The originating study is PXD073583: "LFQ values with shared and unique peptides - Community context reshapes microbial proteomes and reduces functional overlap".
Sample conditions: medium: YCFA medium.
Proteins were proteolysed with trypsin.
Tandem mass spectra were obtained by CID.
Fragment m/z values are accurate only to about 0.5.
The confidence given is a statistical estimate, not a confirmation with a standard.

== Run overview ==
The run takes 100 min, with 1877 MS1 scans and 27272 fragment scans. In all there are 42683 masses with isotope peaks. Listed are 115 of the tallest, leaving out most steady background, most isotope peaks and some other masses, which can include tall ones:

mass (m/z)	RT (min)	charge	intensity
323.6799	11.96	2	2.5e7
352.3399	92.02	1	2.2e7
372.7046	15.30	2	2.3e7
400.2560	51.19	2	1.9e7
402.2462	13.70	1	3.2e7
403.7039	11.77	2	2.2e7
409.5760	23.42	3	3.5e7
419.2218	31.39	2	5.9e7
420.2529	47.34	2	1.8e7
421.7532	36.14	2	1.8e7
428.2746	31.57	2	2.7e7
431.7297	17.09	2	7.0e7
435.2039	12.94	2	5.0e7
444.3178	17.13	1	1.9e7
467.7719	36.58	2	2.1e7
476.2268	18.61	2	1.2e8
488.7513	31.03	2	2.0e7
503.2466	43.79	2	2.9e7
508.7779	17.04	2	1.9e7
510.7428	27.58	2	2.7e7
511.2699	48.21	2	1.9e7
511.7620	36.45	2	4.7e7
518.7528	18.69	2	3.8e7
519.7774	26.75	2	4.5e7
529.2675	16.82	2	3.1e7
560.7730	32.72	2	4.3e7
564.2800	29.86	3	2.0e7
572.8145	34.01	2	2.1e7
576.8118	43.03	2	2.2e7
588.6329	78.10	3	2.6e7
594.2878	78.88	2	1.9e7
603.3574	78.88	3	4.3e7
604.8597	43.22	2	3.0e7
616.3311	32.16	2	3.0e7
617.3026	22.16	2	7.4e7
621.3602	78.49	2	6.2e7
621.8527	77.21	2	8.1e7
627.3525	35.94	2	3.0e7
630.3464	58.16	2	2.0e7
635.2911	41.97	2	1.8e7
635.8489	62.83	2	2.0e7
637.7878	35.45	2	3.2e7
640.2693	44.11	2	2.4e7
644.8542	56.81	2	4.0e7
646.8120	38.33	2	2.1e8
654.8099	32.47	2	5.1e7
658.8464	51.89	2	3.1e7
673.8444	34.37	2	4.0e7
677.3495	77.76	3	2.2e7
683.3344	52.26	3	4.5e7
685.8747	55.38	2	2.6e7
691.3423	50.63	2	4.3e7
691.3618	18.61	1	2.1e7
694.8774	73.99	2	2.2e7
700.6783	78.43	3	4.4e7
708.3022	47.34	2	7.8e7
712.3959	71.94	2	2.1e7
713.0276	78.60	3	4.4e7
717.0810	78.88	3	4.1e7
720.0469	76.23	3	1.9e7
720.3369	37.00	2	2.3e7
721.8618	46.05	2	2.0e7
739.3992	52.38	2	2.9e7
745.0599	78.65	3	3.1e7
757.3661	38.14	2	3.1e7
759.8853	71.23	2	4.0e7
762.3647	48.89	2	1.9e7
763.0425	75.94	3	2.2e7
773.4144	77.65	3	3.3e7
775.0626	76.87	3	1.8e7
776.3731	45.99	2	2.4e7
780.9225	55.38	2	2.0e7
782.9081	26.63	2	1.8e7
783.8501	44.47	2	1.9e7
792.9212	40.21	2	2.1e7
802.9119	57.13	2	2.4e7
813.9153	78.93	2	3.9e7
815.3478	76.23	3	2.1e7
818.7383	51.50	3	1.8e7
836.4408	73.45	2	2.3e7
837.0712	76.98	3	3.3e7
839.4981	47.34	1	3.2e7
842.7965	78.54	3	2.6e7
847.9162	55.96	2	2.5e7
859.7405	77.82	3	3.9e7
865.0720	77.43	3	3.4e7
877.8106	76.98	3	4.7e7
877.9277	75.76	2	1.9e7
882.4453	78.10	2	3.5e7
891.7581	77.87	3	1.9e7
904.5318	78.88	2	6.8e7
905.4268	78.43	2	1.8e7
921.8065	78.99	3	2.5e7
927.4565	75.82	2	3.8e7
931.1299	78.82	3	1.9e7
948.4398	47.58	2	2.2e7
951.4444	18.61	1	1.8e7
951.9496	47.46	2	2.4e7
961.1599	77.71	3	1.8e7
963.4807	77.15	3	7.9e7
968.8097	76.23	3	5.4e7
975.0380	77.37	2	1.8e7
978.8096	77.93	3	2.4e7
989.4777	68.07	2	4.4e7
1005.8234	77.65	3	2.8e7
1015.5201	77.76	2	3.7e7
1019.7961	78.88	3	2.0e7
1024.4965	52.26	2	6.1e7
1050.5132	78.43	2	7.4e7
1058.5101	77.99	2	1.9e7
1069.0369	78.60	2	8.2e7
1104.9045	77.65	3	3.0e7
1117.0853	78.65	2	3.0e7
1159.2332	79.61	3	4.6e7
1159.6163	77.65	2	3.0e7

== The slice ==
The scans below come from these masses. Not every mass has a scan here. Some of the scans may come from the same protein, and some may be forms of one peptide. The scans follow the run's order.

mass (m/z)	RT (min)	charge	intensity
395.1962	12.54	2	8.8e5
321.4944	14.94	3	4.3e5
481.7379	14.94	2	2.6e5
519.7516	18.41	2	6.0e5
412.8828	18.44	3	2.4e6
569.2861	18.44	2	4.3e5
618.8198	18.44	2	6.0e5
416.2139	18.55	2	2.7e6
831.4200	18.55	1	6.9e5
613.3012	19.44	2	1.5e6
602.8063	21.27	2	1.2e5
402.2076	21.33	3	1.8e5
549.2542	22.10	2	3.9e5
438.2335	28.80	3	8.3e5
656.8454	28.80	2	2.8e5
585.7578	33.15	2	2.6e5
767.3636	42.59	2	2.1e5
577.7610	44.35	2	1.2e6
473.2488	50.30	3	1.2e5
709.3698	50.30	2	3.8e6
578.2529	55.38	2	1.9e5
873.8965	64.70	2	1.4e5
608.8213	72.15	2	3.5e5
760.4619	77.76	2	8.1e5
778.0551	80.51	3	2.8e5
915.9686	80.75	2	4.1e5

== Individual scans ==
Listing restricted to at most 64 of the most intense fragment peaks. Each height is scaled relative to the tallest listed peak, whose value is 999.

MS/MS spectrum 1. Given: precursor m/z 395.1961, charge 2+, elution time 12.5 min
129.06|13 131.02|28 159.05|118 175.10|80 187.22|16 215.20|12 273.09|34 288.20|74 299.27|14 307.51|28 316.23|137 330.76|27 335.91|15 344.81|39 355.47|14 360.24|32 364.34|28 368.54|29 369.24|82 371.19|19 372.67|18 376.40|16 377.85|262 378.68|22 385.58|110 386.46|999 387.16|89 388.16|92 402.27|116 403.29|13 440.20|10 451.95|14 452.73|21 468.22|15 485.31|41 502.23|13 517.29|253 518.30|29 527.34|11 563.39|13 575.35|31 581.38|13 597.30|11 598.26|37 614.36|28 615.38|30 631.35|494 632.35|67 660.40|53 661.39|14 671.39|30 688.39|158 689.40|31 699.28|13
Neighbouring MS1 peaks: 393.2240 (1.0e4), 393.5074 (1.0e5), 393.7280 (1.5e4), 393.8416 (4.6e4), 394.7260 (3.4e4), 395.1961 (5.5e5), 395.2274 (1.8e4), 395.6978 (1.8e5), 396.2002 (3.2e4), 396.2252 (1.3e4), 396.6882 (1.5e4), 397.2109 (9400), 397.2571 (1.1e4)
Likeliest peptide: TGNDNLR
Posterior probability: 99%
Other possibilities: nothing close
Ions assigned:
mz,ion
131.02,a2
159.05,b2
175.10,y1
273.09,b3
288.20,y2
316.23,y5²⁺
344.81,y6²⁺
360.24,a4
386.46,p-H2O²⁺
387.16,p-NH3²⁺
388.16,b4
402.27,y3
403.29,y3 isotope
485.31,b5-NH3
517.29,y4
518.30,y4 isotope
598.26,b6-NH3
614.36,y5-NH3
615.38,b6
631.35,y5
632.35,y5 isotope
671.39,y6-NH3
688.39,y6
689.40,y6 isotope

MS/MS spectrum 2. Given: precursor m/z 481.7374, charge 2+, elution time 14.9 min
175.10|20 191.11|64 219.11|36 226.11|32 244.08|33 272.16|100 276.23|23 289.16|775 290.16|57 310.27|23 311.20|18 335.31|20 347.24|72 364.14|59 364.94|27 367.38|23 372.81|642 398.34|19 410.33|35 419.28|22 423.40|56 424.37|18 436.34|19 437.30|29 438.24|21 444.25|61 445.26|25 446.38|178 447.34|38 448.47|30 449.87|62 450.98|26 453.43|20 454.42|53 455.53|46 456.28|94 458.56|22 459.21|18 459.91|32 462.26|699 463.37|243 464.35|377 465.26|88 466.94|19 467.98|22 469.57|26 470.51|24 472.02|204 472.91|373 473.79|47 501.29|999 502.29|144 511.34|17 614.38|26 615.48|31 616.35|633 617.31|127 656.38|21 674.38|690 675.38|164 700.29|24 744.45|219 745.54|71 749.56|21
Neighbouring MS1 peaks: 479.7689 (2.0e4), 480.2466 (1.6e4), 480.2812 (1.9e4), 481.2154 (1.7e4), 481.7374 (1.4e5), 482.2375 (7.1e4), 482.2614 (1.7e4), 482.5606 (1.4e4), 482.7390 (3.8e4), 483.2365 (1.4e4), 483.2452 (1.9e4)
Likeliest peptide: AFKDPDNR
Posterior probability: 99%
Other possibilities: nothing close
Ions assigned:
mz,ion
191.11,a2
219.11,b2
272.16,y2-NH3
289.16,y2
347.24,b3
372.81,y6²⁺
444.25,b4-H2O
446.38,y7²⁺
462.26,b4
463.37,b4 isotope
472.91,p-H2O²⁺
501.29,y4
502.29,y4 isotope
616.35,y5
617.31,y5 isotope
656.38,b6-H2O
674.38,b6
675.38,b6 isotope
744.45,y6
745.54,y6 isotope

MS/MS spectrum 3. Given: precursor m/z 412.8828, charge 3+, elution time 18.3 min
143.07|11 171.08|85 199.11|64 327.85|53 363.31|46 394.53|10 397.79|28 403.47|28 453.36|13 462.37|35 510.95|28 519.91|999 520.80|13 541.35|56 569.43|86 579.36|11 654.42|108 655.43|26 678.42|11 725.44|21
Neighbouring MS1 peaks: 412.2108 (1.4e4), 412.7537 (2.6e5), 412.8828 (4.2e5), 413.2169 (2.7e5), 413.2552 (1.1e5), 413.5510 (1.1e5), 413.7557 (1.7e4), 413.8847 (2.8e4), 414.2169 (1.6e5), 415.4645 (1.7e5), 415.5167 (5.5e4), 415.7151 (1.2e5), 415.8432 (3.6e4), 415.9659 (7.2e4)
Likeliest peptide: VVDETNPHVAR
Posterior probability: 99%
Other possibilities: nothing close
Ions assigned:
mz,ion
171.08,a2
199.11,b2
397.79,y7²⁺
462.37,y8²⁺
510.95,y9-H2O²⁺
519.91,y9²⁺
569.43,y10²⁺
579.36,y5

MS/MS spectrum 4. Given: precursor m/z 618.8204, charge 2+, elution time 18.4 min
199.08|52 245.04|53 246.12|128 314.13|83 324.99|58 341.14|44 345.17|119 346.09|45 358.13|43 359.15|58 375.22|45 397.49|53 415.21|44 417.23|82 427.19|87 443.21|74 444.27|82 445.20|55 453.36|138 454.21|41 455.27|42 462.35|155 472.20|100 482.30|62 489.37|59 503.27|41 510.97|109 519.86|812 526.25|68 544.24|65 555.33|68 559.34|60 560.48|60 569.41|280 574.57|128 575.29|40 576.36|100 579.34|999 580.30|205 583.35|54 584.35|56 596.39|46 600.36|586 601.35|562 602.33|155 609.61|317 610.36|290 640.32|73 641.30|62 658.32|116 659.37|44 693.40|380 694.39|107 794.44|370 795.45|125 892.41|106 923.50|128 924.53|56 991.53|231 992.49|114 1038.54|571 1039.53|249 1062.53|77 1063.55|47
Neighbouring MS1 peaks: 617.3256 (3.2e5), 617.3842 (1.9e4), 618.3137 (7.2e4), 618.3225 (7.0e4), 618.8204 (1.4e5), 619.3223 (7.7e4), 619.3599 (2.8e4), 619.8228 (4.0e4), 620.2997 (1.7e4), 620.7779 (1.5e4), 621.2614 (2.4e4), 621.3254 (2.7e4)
The same neutral mass as scan 3, at another charge and at about the same time. Recurring here: scan 3's b2, y5, y8²⁺, y9²⁺ and y10²⁺.
Likeliest peptide: VVDETNPHVAR
Posterior probability: 99%
Other possibilities: nothing close
Ions assigned:
mz,ion
199.08,b2
246.12,y2
314.13,b3
345.17,y3
415.21,a4
443.21,b4
453.36,y8-H2O²⁺
462.35,y8²⁺
482.30,y4
510.97,y9-H2O²⁺
519.86,y9²⁺
526.25,b5-H2O
544.24,b5
569.41,y10²⁺
579.34,y5
580.30,y5 isotope
609.61,p-H2O²⁺
640.32,b6-H2O
658.32,b6
659.37,b6 isotope
693.40,y6
694.39,y6 isotope
794.44,y7
795.45,y7 isotope
892.41,b8
923.50,y8
924.53,y8 isotope
991.53,b9
992.49,b9 isotope
1038.54,y9
1039.53,y9 isotope
1062.53,b10
1063.55,b10 isotope

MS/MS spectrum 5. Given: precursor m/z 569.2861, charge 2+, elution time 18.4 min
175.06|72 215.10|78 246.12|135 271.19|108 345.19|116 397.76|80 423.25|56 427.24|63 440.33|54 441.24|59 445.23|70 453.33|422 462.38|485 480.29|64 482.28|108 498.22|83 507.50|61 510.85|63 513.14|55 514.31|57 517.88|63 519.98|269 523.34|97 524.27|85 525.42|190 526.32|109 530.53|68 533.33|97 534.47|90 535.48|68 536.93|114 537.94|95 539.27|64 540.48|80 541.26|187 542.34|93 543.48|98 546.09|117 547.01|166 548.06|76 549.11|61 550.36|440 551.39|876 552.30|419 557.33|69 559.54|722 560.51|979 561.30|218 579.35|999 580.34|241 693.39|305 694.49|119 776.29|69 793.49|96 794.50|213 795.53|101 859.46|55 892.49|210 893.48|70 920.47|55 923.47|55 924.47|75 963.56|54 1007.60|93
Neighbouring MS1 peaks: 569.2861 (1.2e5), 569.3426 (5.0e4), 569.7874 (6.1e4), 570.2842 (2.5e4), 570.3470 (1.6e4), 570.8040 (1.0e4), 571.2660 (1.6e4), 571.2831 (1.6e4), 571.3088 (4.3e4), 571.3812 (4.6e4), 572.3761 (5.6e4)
Against scan 4, the neutral mass is about 99.07 Da lighter. The two peak together, so the shorter may have broken off the longer in the ion source. Recurring here: that scan's y3, y4, y5, y6, y7, y8, y8²⁺ and y9²⁺. Shifted by that mass: scan 4's b3 to 215.10 (b2 here), b5 to 445.23 (b4 here), b8 to 793.49 (b7 here), b9 to 892.49 (b8 here), b10 to 963.56 (b9 here).
Likeliest peptide: VDETNPHVAR
Posterior probability: 99%
Other possibilities: nothing close
Ions assigned:
mz,ion
175.06,y1
215.10,b2
246.12,y2
345.19,y3
427.24,b4-H2O
445.23,b4
462.38,y8²⁺
482.28,y4
519.98,y9²⁺
541.26,b5-H2O
560.51,p-H2O²⁺
579.35,y5
580.34,y5 isotope
693.39,y6
694.49,y6 isotope
793.49,b7
794.50,y7
795.53,y7 isotope
892.49,b8
893.48,b8 isotope
923.47,y8
963.56,b9

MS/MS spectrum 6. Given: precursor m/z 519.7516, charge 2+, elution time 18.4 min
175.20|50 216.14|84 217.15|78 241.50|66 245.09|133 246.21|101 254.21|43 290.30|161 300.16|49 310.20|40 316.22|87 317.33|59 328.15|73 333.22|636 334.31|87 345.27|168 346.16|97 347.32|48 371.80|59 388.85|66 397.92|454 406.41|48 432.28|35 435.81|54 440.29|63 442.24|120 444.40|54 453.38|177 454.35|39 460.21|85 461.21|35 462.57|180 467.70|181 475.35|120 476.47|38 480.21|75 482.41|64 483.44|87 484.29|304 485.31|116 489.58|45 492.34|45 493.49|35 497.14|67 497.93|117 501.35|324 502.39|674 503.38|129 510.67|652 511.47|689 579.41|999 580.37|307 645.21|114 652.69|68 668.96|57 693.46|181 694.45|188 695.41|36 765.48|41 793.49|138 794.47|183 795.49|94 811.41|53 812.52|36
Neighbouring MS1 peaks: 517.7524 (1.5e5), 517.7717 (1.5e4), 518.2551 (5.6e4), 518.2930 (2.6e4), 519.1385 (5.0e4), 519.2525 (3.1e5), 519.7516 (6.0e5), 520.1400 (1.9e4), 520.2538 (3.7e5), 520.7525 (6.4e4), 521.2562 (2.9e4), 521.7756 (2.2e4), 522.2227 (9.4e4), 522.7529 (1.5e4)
Against scan 5, this peptide measures about 99.07 Da lighter. Shared peaks include scan 5's y1, y2, y3, y4, y5, y6, y7 and y8²⁺. Shifted by that mass: that scan's b4 to 346.16 (b3 here), b7 to 694.45 (b6 here), b8 to 793.49 (b7 here).
Likeliest peptide: DETNPHVAR
Posterior probability: 99%
Other possibilities: nothing close
Ions assigned:
mz,ion
175.20,y1
245.09,b2
246.21,y2
290.30,y5²⁺
328.15,b3-H2O
345.27,y3
346.16,b3
397.92,y7²⁺
432.28,a4
442.24,b4-H2O
460.21,b4
461.21,b4 isotope
462.57,y8²⁺
482.41,y4
510.67,p-H2O²⁺
579.41,y5
580.37,y5 isotope
693.46,y6
694.45,b6
695.41,b6 isotope
793.49,b7
794.47,y7
795.49,y7 isotope

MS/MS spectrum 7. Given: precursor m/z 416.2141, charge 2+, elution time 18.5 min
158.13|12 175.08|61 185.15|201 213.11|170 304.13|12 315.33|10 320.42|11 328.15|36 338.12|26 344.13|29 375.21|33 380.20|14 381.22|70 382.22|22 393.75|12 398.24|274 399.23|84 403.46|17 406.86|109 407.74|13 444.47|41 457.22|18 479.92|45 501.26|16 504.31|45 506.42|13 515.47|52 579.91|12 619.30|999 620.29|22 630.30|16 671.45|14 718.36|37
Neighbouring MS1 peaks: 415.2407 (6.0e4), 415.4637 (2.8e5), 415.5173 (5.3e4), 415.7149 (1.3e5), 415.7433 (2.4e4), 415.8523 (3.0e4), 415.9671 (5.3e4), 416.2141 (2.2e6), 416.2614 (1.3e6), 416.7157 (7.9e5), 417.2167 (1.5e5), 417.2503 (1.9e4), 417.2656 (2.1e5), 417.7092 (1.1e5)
Likeliest peptide: LVDEAER
Posterior probability: 99%
Other possibilities: nothing close
Ions assigned:
mz,ion
175.08,y1
185.15,a2
213.11,b2
304.13,y2
328.15,b3
375.21,y3
457.22,b4
504.31,y4
619.30,y5
620.29,y5 isotope
718.36,y6

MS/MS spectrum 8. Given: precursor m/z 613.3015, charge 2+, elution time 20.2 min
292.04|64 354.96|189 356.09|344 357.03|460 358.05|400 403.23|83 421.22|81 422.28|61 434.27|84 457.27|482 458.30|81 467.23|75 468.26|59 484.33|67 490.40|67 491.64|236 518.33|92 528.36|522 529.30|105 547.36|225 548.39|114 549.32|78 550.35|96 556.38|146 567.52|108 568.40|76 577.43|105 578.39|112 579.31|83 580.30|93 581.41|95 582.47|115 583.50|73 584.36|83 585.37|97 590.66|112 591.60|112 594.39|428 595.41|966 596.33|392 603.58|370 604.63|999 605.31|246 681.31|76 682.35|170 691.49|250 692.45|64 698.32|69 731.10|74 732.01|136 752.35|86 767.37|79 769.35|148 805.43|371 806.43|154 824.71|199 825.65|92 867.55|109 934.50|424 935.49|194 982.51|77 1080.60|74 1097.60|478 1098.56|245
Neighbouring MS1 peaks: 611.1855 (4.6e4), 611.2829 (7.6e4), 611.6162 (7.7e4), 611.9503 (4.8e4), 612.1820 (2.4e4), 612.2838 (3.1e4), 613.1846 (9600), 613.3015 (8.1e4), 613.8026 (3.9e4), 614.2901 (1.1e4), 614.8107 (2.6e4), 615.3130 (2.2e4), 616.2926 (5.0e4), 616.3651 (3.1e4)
Likeliest peptide: KYENYAPANR
Posterior probability: 99%
Other possibilities: nothing close
Ions assigned:
mz,ion
403.23,b3-H2O
421.22,b3
457.27,y4
458.30,y4 isotope
518.33,b4-NH3
528.36,y5
529.30,y5 isotope
604.63,p-H2O²⁺
681.31,b5-NH3
691.49,y6
692.45,y6 isotope
698.32,b5
752.35,b6-NH3
769.35,b6
805.43,y7
806.43,y7 isotope
934.50,y8
935.49,y8 isotope
1080.60,y9-NH3
1097.60,y9
1098.56,y9 isotope

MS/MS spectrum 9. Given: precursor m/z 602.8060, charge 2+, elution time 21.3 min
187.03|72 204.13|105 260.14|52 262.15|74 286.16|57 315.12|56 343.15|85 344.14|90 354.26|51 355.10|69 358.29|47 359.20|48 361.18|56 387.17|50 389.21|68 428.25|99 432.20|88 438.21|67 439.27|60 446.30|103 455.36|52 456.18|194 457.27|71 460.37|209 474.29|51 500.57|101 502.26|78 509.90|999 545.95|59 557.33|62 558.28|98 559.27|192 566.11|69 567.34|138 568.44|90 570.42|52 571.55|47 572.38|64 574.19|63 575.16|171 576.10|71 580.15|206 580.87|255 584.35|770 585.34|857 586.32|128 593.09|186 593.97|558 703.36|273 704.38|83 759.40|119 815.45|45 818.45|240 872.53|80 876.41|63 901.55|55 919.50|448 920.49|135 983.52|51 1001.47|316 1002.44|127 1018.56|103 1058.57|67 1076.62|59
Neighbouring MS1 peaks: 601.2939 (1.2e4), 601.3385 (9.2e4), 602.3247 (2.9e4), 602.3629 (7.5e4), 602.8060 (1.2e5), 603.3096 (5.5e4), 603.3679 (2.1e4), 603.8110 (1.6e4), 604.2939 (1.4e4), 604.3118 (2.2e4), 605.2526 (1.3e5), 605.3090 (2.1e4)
Likeliest peptide: GEVTDKELEGK
Posterior probability: 99%
Other possibilities: nothing close
Ions assigned:
mz,ion
204.13,y2
286.16,b3
315.12,y3-H2O
359.20,a4
387.17,b4
428.25,y4-H2O
446.30,y4
460.37,y8²⁺
474.29,a5
502.26,b5
509.90,y9²⁺
557.33,y5-H2O
558.28,y5-NH3
593.97,p-H2O²⁺
703.36,y6
704.38,y6 isotope
759.40,b7
818.45,y7
872.53,b8
901.55,y8-H2O
919.50,y8
920.49,y8 isotope
983.52,b9-H2O
1001.47,b9
1002.44,b9 isotope
1018.56,y9
1058.57,b10

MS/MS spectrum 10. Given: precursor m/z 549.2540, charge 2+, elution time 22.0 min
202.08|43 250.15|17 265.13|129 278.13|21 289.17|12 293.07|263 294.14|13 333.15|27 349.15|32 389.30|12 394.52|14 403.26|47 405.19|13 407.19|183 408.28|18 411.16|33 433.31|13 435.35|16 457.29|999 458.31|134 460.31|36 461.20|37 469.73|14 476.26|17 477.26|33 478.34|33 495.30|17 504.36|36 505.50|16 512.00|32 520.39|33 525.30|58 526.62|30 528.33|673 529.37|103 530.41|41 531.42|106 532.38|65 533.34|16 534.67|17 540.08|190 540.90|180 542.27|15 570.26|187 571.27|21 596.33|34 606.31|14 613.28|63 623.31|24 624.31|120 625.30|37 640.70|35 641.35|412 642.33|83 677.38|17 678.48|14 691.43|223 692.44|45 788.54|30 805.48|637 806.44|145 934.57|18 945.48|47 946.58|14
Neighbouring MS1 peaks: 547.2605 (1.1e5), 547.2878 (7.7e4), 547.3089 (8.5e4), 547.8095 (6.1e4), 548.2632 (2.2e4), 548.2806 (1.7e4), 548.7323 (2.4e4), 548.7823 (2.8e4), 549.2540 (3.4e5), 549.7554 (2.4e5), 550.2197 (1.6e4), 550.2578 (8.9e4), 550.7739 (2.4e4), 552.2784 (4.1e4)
Compared with scan 8, the neutral mass is about 128.10 Da lighter. Recurring here: that scan's y4, y5, y6 and y7. Moved by the same mass: scan 8's b3 to 293.07 (b2 here), b5 to 570.26 (b4 here), b6 to 641.35 (b5 here).
Likeliest peptide: YENYAPANR
Posterior probability: 99%
Other possibilities: nothing close
Ions assigned:
mz,ion
265.13,a2
289.17,y2
293.07,b2
403.26,y7²⁺
407.19,b3
408.28,b3 isotope
457.29,y4
458.31,y4 isotope
528.33,y5
529.37,y5 isotope
540.08,p-H2O²⁺
570.26,b4
571.27,b4 isotope
613.28,a5
623.31,b5-H2O
624.31,b5-NH3
625.30,b5-NH3 isotope
641.35,b5
642.33,b5 isotope
691.43,y6
692.44,y6 isotope
805.48,y7
806.44,y7 isotope

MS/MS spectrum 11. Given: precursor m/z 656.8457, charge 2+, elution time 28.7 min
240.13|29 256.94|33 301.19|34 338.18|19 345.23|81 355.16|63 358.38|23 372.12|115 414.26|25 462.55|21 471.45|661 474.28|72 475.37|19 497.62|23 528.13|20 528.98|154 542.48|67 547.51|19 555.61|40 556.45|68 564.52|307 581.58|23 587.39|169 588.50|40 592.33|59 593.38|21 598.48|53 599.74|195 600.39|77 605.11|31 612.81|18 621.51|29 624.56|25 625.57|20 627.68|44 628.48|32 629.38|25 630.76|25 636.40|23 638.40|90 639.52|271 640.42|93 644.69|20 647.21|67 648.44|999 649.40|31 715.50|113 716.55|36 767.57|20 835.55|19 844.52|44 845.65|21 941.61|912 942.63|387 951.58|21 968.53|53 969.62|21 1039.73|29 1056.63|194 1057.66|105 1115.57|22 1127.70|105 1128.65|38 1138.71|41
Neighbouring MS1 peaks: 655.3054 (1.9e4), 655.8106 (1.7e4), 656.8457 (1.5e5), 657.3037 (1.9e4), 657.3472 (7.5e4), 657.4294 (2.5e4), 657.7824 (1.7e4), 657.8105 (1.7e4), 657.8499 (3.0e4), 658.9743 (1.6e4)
Likeliest peptide: NAADPEKLEAVR
Posterior probability: 99%
Other possibilities: nothing close
Ions assigned:
mz,ion
240.13,b3-NH3
345.23,y3
355.16,b4-NH3
358.38,y6²⁺
372.12,b4
471.45,y8²⁺
474.28,y4
475.37,y4 isotope
528.98,y9²⁺
564.52,y10²⁺
587.39,y5
588.50,y5 isotope
599.74,y11²⁺
715.50,y6
716.55,y6 isotope
844.52,y7
845.65,y7 isotope
941.61,y8
942.63,y8 isotope
951.58,b9-NH3
968.53,b9
969.62,b9 isotope
1056.63,y9
1057.66,y9 isotope
1127.70,y10
1128.65,y10 isotope
1138.71,b11

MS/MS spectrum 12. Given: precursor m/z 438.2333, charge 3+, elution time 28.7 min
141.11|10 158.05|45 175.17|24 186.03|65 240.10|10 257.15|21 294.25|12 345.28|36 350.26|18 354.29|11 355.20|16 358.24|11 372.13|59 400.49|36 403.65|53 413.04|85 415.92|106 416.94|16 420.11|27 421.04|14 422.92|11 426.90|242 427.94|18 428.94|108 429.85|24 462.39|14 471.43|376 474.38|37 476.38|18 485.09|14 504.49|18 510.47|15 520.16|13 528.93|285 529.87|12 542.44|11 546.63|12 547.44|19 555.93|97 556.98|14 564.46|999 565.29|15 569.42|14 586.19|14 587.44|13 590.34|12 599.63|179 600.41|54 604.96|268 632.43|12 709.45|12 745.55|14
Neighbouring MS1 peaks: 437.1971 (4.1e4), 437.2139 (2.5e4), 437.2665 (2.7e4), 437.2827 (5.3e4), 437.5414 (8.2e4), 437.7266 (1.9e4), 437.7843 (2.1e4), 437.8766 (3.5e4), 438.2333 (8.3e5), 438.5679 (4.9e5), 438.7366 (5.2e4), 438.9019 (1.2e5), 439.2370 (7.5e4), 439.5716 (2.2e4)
Same neutral mass as scan 11, in a different charge state and at about the same time. Shared peaks include scan 11's b4, y3, y4, y8²⁺, y9²⁺, y10²⁺ and y11²⁺.
Likeliest peptide: NAADPEKLEAVR
Posterior probability: 99%
Other possibilities: nothing close
Ions assigned:
mz,ion
175.17,y1
186.03,b2
345.28,y3
372.13,b4
400.49,y11³⁺
420.11,b8²⁺
471.43,y8²⁺
474.38,y4
528.93,y9²⁺
564.46,y10²⁺
599.63,y11²⁺

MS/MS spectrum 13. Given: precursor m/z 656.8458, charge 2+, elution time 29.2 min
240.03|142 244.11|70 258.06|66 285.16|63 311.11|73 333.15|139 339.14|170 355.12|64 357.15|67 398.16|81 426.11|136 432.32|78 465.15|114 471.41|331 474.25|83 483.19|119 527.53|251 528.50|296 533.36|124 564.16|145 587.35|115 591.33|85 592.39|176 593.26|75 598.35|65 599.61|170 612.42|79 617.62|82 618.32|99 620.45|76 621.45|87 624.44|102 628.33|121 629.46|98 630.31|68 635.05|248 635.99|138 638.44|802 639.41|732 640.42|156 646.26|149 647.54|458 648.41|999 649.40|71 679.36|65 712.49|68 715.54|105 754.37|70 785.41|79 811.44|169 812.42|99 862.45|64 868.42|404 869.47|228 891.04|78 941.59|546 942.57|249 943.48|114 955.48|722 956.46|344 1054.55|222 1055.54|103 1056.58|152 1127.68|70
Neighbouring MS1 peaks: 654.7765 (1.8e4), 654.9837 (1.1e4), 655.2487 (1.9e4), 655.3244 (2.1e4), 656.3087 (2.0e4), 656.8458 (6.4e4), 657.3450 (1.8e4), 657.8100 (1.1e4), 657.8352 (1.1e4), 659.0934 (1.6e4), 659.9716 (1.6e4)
Same precursor as scan 11 and at about the same time. Recurring here: scan 11's y4, y5, y6, y8, y8²⁺, y9 and y10.
Likeliest peptide: NAADPEKLEAVR
Posterior probability: 99%
Other possibilities: nothing close
Ions assigned:
mz,ion
240.03,b3-NH3
355.12,b4-NH3
471.41,y8²⁺
474.25,y4
587.35,y5
598.35,b6
647.54,p-H2O²⁺
715.54,y6
941.59,y8
942.57,y8 isotope
1056.58,y9
1127.68,y10

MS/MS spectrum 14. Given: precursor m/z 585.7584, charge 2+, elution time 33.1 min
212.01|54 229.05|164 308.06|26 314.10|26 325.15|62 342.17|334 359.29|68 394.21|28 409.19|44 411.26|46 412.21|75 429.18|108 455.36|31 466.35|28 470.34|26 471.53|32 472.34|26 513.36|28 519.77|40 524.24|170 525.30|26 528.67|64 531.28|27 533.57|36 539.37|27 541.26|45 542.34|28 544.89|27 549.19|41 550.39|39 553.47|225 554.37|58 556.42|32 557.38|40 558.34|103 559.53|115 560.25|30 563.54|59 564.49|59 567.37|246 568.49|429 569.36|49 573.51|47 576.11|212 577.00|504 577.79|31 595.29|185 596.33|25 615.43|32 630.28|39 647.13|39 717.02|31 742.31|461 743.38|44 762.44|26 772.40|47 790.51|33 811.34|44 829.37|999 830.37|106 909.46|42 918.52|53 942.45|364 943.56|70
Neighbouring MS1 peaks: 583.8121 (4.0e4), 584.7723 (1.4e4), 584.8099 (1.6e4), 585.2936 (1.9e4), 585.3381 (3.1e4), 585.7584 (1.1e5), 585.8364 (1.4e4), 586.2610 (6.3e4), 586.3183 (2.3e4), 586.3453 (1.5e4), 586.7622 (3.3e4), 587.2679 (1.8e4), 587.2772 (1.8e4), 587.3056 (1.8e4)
Likeliest peptide: NNLSFADM(ox)DK
Posterior probability: 99%
Other possibilities: nothing close
Ions assigned:
mz,ion
212.01,b2-NH3
229.05,b2
314.10,a3
325.15,b3-NH3
342.17,b3
409.19,y3
411.26,b4-H2O
412.21,b4-NH3
429.18,b4
524.24,y4
525.30,y4 isotope
558.34,b5-H2O
577.00,p-H2O²⁺
595.29,y5
596.33,y5 isotope
630.28,b6-NH3
742.31,y6
743.38,y6 isotope
762.44,b7
811.34,y7-H2O
829.37,y7
830.37,y7 isotope
909.46,b8
942.45,y8
943.56,y8 isotope

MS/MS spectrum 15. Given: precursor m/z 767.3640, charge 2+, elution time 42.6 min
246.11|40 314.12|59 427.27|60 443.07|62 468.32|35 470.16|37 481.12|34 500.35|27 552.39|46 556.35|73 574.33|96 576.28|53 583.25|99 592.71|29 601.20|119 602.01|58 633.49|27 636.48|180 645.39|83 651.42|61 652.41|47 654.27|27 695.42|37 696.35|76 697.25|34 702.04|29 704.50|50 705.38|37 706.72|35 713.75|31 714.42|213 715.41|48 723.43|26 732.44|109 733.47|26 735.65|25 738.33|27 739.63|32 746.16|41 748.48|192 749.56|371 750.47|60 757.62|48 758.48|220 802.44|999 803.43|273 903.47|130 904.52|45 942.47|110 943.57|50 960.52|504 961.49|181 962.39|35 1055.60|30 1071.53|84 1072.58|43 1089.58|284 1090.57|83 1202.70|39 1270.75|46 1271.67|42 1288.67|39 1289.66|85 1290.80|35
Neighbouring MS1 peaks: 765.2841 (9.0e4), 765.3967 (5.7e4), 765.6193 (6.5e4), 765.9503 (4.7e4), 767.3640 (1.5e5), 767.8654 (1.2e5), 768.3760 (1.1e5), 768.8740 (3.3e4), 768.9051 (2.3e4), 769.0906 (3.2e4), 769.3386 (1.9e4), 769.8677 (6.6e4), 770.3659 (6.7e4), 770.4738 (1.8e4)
Likeliest peptide: MLSIEGTPETNDAR
Posterior probability: 99%
Other possibilities: nothing close
Ions assigned:
mz,ion
246.11,y2
314.12,b3-H2O
427.27,b4-H2O
556.35,b5-H2O
574.33,b5
576.28,y5
636.48,y12-H2O²⁺
645.39,y12²⁺
702.04,y13²⁺
705.38,y6
714.42,b7-H2O
715.41,b7-H2O isotope
732.44,b7
733.47,b7 isotope
758.48,p-H2O²⁺
802.44,y7
803.43,y7 isotope
903.47,y8
904.52,y8 isotope
942.47,y9-H2O
960.52,y9
961.49,y9 isotope
1071.53,y10-H2O
1089.58,y10
1090.57,y10 isotope
1202.70,y11
1270.75,b12-H2O
1288.67,b12
1289.66,y12
1290.80,y12 isotope

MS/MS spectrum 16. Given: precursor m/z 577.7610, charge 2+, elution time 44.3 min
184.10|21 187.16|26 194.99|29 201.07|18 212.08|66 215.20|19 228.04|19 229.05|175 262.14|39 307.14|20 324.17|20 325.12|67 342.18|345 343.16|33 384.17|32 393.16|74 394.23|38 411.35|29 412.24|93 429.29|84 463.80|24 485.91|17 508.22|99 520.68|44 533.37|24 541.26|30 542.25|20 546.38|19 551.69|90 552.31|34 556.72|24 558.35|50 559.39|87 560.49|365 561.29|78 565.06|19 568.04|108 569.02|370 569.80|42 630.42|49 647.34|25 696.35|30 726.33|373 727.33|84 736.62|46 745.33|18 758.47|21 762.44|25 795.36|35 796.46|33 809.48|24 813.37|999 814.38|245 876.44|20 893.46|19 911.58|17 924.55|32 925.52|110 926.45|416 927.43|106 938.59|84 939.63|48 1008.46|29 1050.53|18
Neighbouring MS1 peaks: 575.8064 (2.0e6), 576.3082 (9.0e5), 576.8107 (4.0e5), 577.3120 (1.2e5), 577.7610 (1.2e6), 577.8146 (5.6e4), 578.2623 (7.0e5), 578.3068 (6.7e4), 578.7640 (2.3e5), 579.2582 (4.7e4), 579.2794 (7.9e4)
Relative to scan 14, this peptide measures about 15.99 Da lighter. The peaks in common include scan 14's b2, b3, b4 and b7. Shifted by that mass: scan 14's b8 to 893.46, y3 to 393.16, y4 to 508.22, y6 to 726.33, y7 to 813.37.
Likeliest peptide: NNLSFADMDK
Posterior probability: 99%
Other possibilities: nothing close
Ions assigned:
mz,ion
201.07,a2
212.08,b2-NH3
229.05,b2
262.14,y2
324.17,b3-H2O
325.12,b3-NH3
342.18,b3
393.16,y3
411.35,b4-H2O
412.24,b4-NH3
429.29,b4
463.80,y8²⁺
508.22,y4
558.35,b5-H2O
559.39,b5-NH3
569.02,p-H2O²⁺
630.42,b6-NH3
647.34,b6
726.33,y6
727.33,y6 isotope
745.33,b7-NH3
762.44,b7
795.36,y7-H2O
813.37,y7
814.38,y7 isotope
876.44,b8-NH3
893.46,b8
926.45,y8
927.43,y8 isotope
1008.46,b9

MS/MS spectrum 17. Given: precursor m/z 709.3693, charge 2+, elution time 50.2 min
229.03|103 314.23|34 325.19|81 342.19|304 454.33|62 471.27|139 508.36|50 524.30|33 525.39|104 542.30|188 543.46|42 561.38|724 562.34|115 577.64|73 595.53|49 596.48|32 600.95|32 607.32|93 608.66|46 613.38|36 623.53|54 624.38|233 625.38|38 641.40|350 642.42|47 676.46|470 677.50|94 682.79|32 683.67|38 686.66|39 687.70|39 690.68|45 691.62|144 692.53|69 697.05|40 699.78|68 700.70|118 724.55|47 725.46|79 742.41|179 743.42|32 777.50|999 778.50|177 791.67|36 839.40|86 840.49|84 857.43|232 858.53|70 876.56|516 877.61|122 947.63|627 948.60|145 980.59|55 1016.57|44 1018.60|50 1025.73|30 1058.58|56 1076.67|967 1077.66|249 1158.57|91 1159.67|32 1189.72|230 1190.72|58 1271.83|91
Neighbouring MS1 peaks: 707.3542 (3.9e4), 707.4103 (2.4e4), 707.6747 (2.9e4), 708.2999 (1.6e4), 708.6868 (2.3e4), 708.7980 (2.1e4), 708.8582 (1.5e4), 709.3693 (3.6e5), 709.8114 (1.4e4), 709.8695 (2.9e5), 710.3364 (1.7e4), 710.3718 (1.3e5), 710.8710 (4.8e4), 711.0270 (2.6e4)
Likeliest peptide: NNIEAVTDPGFIK
Posterior probability: 99%
Other possibilities: nothing close
Ions assigned:
mz,ion
229.03,b2
314.23,a3
325.19,b3-NH3
342.19,b3
454.33,b4-NH3
471.27,b4
524.30,b5-H2O
525.39,b5-NH3
542.30,b5
561.38,y5
562.34,y5 isotope
595.53,y11²⁺
613.38,a6
624.38,b6-NH3
625.38,b6-NH3 isotope
641.40,b6
642.42,b6 isotope
676.46,y6
677.50,y6 isotope
700.70,p-H2O²⁺
724.55,b7-H2O
725.46,b7-NH3
742.41,b7
743.42,b7 isotope
777.50,y7
778.50,y7 isotope
839.40,b8-H2O
857.43,b8
876.56,y8
877.61,y8 isotope
947.63,y9
948.60,y9 isotope
1058.58,y10-H2O
1076.67,y10
1077.66,y10 isotope
1158.57,b11
1159.67,b11 isotope
1189.72,y11
1190.72,y11 isotope
1271.83,b12

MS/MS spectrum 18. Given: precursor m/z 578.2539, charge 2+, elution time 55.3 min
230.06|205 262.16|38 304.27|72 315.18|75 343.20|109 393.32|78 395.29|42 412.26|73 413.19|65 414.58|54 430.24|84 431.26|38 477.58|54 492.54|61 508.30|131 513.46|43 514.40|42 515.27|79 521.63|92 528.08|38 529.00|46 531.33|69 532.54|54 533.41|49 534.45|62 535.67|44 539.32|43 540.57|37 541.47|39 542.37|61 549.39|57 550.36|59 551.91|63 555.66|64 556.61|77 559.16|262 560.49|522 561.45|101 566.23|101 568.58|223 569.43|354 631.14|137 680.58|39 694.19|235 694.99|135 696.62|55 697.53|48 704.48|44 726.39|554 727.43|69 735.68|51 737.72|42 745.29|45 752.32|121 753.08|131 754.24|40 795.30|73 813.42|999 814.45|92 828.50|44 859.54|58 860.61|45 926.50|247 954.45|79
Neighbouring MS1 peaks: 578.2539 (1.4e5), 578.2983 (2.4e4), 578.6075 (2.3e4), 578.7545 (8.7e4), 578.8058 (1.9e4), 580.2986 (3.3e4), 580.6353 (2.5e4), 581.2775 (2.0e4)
Compared with scan 16, the neutral mass is about 0.99 Da heavier. The peaks in common include scan 16's y2, y3, y4, y6, y7 and y8.
Likeliest peptide: NN(deam)LSFADMDK
Posterior probability: 80%
Other possibilities: N(deam)NLSFADMDK - 20%
Ions assigned, taking the likeliest candidate:
mz,ion
230.06,b2
262.16,y2
315.18,a3
343.20,b3
393.32,y3
412.26,b4-H2O
430.24,b4
508.30,y4
521.63,y9²⁺
569.43,p-H2O²⁺
726.39,y6
727.43,y6 isotope
745.29,b7-H2O
813.42,y7
814.45,y7 isotope
926.50,y8

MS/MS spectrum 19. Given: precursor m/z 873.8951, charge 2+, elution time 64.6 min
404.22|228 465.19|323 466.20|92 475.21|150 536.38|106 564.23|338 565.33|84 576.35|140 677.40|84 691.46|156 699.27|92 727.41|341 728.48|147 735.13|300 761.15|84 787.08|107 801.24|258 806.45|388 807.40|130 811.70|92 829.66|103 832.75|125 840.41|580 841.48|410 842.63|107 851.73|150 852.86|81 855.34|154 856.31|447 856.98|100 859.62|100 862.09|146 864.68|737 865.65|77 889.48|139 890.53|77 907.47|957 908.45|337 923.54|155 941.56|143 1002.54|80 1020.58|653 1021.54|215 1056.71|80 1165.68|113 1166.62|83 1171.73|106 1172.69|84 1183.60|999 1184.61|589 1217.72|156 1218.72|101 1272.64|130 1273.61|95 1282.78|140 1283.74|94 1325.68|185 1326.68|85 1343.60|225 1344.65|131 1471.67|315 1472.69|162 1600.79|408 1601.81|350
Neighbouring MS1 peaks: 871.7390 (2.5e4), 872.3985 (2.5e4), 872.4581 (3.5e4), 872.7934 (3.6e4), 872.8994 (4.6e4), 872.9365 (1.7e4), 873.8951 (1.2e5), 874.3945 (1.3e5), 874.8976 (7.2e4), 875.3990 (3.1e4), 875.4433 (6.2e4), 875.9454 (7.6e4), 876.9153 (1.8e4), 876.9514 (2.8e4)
Likeliest peptide: YDWVYITDDTAKEQ
Posterior probability: 99%
Other possibilities: nothing close
Ions assigned:
mz,ion
404.22,y3
465.19,b3
466.20,b3 isotope
475.21,y4
536.38,a4
564.23,b4
565.33,b4 isotope
576.35,y5
691.46,y6
727.41,b5
728.48,b5 isotope
735.13,y12²⁺
806.45,y7
807.40,y7 isotope
840.41,b6
864.68,p-H2O²⁺
889.48,y8-H2O
907.47,y8
908.45,y8 isotope
923.54,b7-H2O
941.56,b7
1002.54,y9-H2O
1020.58,y9
1021.54,y9 isotope
1183.60,y10
1184.61,y10 isotope
1272.64,b10
1273.61,b10 isotope
1282.78,y11
1283.74,y11 isotope
1325.68,b11-H2O
1326.68,b11-H2O isotope
1343.60,b11
1344.65,b11 isotope
1471.67,b12
1472.69,b12 isotope
1600.79,b13
1601.81,b13 isotope

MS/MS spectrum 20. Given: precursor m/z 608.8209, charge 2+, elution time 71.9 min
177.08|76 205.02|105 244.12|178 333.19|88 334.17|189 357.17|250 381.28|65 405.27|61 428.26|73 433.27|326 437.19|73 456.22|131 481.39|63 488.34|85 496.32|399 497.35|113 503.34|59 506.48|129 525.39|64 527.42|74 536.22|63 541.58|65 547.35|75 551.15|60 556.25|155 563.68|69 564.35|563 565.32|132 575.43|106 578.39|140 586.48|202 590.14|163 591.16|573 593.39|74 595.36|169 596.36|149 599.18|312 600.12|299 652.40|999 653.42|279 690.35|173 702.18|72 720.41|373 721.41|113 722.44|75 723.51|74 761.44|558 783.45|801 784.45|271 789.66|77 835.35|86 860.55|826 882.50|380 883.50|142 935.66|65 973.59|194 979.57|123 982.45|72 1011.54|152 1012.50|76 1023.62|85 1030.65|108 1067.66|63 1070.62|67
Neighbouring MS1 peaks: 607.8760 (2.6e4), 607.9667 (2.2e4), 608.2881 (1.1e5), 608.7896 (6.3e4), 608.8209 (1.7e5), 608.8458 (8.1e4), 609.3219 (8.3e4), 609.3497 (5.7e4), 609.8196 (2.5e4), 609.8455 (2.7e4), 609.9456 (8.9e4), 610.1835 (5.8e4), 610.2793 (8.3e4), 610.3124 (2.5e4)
Likeliest peptide: WGIVADEIWK
Posterior probability: 99%
Other possibilities: nothing close
Ions assigned:
mz,ion
244.12,b2
333.19,y2
357.17,b3
381.28,y6²⁺
456.22,b4
527.42,b5
575.43,y4
690.35,y5
761.44,y6
860.55,y7
973.59,y8
1030.65,y9
1070.62,b9

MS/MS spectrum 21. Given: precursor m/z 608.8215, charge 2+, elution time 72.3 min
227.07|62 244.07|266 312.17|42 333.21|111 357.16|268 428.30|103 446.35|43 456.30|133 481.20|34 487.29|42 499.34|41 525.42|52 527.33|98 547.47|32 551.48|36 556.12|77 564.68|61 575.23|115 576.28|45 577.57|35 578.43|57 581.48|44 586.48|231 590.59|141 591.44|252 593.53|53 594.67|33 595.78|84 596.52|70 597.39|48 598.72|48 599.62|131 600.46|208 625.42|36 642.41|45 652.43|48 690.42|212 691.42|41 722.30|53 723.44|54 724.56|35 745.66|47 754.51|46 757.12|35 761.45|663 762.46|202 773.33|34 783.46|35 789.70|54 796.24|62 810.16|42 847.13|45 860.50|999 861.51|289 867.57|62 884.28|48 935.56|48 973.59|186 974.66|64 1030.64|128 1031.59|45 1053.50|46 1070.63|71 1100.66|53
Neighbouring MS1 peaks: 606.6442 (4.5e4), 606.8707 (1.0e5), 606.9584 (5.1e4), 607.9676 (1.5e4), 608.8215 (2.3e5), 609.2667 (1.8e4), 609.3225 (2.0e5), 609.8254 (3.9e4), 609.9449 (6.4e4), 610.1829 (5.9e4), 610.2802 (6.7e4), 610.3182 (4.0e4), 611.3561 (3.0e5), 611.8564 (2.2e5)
The same precursor as scan 20 and at about the same time. The peaks in common include scan 20's b9, y2, y4, y5, y6, y7, y8 and y9.
Likeliest peptide: WGIVADEIWK
Posterior probability: 99%
Other possibilities: nothing close
Ions assigned:
mz,ion
244.07,b2
333.21,y2
357.16,b3
428.30,a4 or y3-H2O
446.35,y3
456.30,b4
487.29,y8²⁺
499.34,a5
527.33,b5
575.23,y4
576.28,y4 isotope
599.62,p-H2O²⁺
642.41,b6
690.42,y5
691.42,y5 isotope
761.45,y6
762.46,y6 isotope
860.50,y7
861.51,y7 isotope
973.59,y8
974.66,y8 isotope
1030.64,y9
1031.59,y9 isotope
1070.63,b9

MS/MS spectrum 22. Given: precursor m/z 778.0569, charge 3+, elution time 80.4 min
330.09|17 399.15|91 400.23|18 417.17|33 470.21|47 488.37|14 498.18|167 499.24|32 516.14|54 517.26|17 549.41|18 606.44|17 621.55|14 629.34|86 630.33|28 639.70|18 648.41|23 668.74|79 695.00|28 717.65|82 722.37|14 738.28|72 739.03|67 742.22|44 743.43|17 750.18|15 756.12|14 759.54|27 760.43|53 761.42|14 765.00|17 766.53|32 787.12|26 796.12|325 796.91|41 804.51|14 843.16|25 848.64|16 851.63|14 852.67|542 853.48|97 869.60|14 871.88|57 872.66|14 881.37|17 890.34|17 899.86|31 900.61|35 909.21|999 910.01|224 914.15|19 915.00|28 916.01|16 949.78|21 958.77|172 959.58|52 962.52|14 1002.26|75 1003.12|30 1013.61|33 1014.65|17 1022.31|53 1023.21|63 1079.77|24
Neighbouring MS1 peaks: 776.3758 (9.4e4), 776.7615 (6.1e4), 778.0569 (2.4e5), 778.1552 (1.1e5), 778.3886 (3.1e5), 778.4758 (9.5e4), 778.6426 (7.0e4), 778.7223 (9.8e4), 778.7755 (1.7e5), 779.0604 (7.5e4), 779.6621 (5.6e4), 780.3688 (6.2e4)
Likeliest peptide: (pyro)-QAFSVLIDSFLDHLDKTEDR
Posterior probability: 99%
Other possibilities: nothing close
Ions assigned:
mz,ion
399.15,b4-H2O
400.23,b4-H2O isotope
417.17,b4
498.18,b5-H2O
516.14,b5
517.26,b5 isotope
629.34,b6
648.41,y5
695.00,y11²⁺
717.65,y18³⁺
738.28,y12²⁺
796.12,y13²⁺
852.67,y14²⁺
909.21,y15²⁺
958.77,y16²⁺
1002.26,y17²⁺
1079.77,b19²⁺

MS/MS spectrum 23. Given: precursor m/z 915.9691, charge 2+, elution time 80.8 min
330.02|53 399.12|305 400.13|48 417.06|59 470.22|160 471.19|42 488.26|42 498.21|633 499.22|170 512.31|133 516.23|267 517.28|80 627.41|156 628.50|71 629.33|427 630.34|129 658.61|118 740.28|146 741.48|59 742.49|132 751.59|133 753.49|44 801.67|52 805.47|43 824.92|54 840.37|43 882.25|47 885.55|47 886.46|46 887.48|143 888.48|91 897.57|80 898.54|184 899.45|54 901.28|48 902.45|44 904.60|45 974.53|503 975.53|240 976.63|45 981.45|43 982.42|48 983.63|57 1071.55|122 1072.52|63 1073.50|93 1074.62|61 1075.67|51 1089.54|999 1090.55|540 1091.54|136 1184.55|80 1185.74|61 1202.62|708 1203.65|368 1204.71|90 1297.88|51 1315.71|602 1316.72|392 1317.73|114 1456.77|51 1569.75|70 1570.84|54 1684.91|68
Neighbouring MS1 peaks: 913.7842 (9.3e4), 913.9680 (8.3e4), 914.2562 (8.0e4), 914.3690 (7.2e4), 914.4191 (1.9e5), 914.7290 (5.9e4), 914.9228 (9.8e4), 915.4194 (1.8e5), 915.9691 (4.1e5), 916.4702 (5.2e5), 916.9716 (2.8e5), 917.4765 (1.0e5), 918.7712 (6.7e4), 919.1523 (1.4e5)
Compared with scan 22, the neutral mass is about 501.23 Da lighter. Shared peaks include scan 22's b4, b5 and b6. Moved by the same mass, divided by the ion's charge: that scan's y15²⁺ to 658.61 (y11²⁺ here), y17²⁺ to 751.59 (y13²⁺ here).
Likeliest peptide: (pyro)-QAFSVLIDSFLDHLDK
Posterior probability: 99%
Other possibilities: nothing close
Ions assigned:
mz,ion
330.02,b3
399.12,b4-H2O
417.06,b4
488.26,a5
498.21,b5-H2O
512.31,y4
516.23,b5
517.28,b5 isotope
627.41,y5
628.50,y5 isotope
629.33,b6
630.34,b6 isotope
658.61,y11²⁺
740.28,y6
741.48,y6 isotope
742.49,b7
751.59,y13²⁺
824.92,y14²⁺
840.37,b8-NH3
887.48,y7
888.48,y7 isotope
974.53,y8
975.53,y8 isotope
1071.55,y9-H2O
1073.50,b10-H2O
1089.54,y9
1090.55,y9 isotope
1184.55,y10-H2O
1185.74,y10-H2O isotope
1202.62,y10
1203.65,y10 isotope
1315.71,y11
1316.72,y11 isotope
1456.77,b13
1569.75,b14
1570.84,b14 isotope
1684.91,b15

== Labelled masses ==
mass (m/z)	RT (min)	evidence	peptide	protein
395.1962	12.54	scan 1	TGNDNLR	Radical SAM superfamily enzyme, MoaA/NifB/PqqE/SkfB family (A0A1M5T0C9)
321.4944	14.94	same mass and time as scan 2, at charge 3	AFKDPDNR	Radical SAM superfamily enzyme, MoaA/NifB/PqqE/SkfB family (A0A1M5T0C9)
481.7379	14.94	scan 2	AFKDPDNR	Radical SAM superfamily enzyme, MoaA/NifB/PqqE/SkfB family (A0A1M5T0C9)
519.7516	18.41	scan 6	DETNPHVAR	Radical SAM superfamily enzyme, MoaA/NifB/PqqE/SkfB family (A0A1M5T0C9)
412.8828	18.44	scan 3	VVDETNPHVAR	Radical SAM superfamily enzyme, MoaA/NifB/PqqE/SkfB family (A0A1M5T0C9)
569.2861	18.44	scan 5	VDETNPHVAR	Radical SAM superfamily enzyme, MoaA/NifB/PqqE/SkfB family (A0A1M5T0C9)
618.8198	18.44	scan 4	VVDETNPHVAR	Radical SAM superfamily enzyme, MoaA/NifB/PqqE/SkfB family (A0A1M5T0C9)
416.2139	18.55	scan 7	LVDEAER	Radical SAM superfamily enzyme, MoaA/NifB/PqqE/SkfB family (A0A1M5T0C9)
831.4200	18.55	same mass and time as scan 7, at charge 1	LVDEAER	Radical SAM superfamily enzyme, MoaA/NifB/PqqE/SkfB family (A0A1M5T0C9)
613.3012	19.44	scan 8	KYENYAPANR	Radical SAM superfamily enzyme, MoaA/NifB/PqqE/SkfB family (A0A1M5T0C9)
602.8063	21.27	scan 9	GEVTDKELEGK	Beta-xylosidase (A0A1M5UV67)
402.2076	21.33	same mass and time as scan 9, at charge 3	GEVTDKELEGK	Beta-xylosidase (A0A1M5UV67)
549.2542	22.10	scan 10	YENYAPANR	Radical SAM superfamily enzyme, MoaA/NifB/PqqE/SkfB family (A0A1M5T0C9)
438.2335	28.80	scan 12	NAADPEKLEAVR	Radical SAM superfamily enzyme, MoaA/NifB/PqqE/SkfB family (A0A1M5T0C9)
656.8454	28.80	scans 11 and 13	NAADPEKLEAVR	Radical SAM superfamily enzyme, MoaA/NifB/PqqE/SkfB family (A0A1M5T0C9)
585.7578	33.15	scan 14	NNLSFADM(ox)DK	Radical SAM superfamily enzyme, MoaA/NifB/PqqE/SkfB family (A0A1M5T0C9)
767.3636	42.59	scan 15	MLSIEGTPETNDAR	Radical SAM superfamily enzyme, MoaA/NifB/PqqE/SkfB family (A0A1M5T0C9)
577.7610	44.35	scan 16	NNLSFADMDK	Radical SAM superfamily enzyme, MoaA/NifB/PqqE/SkfB family (A0A1M5T0C9)
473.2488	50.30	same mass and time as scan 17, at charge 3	NNIEAVTDPGFIK	Radical SAM superfamily enzyme, MoaA/NifB/PqqE/SkfB family (A0A1M5T0C9)
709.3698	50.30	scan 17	NNIEAVTDPGFIK	Radical SAM superfamily enzyme, MoaA/NifB/PqqE/SkfB family (A0A1M5T0C9)
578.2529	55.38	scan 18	NN(deam)LSFADMDK (site uncertain)	Radical SAM superfamily enzyme, MoaA/NifB/PqqE/SkfB family (A0A1M5T0C9)
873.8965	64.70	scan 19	YDWVYITDDTAKEQ	Beta-xylosidase (A0A1M5UV67)
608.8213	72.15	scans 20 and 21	WGIVADEIWK	Radical SAM superfamily enzyme, MoaA/NifB/PqqE/SkfB family (A0A1M5T0C9)
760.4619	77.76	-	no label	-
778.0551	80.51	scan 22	(pyro)-QAFSVLIDSFLDHLDKTEDR	Radical SAM superfamily enzyme, MoaA/NifB/PqqE/SkfB family (A0A1M5T0C9)
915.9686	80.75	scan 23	(pyro)-QAFSVLIDSFLDHLDK	Radical SAM superfamily enzyme, MoaA/NifB/PqqE/SkfB family (A0A1M5T0C9)

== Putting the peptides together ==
- Scans 1, 2, 3, 4, 5, 6, 7, 8, 10, 11, 12, 13, 14, 15, 16, 17, 18, 20, 21, 22 and 23: 15 peptides of Radical SAM superfamily enzyme, MoaA/NifB/PqqE/SkfB family (SAMN02745229_00453, A0A1M5T0C9, Butyrivibrio fibrisolvens). These scans cover residues 14-33, 40-46, 51-62, 64-71, 79-89, 146-155, 220-233, 265-277, 447-456 and 464-480 of its 497 residues.
- Scans 9 and 19: 2 peptides of Beta-xylosidase (SAMN02745229_00755, A0A1M5UV67, Butyrivibrio fibrisolvens). These scans cover residues 408-418 and 495-508 of its 508 residues.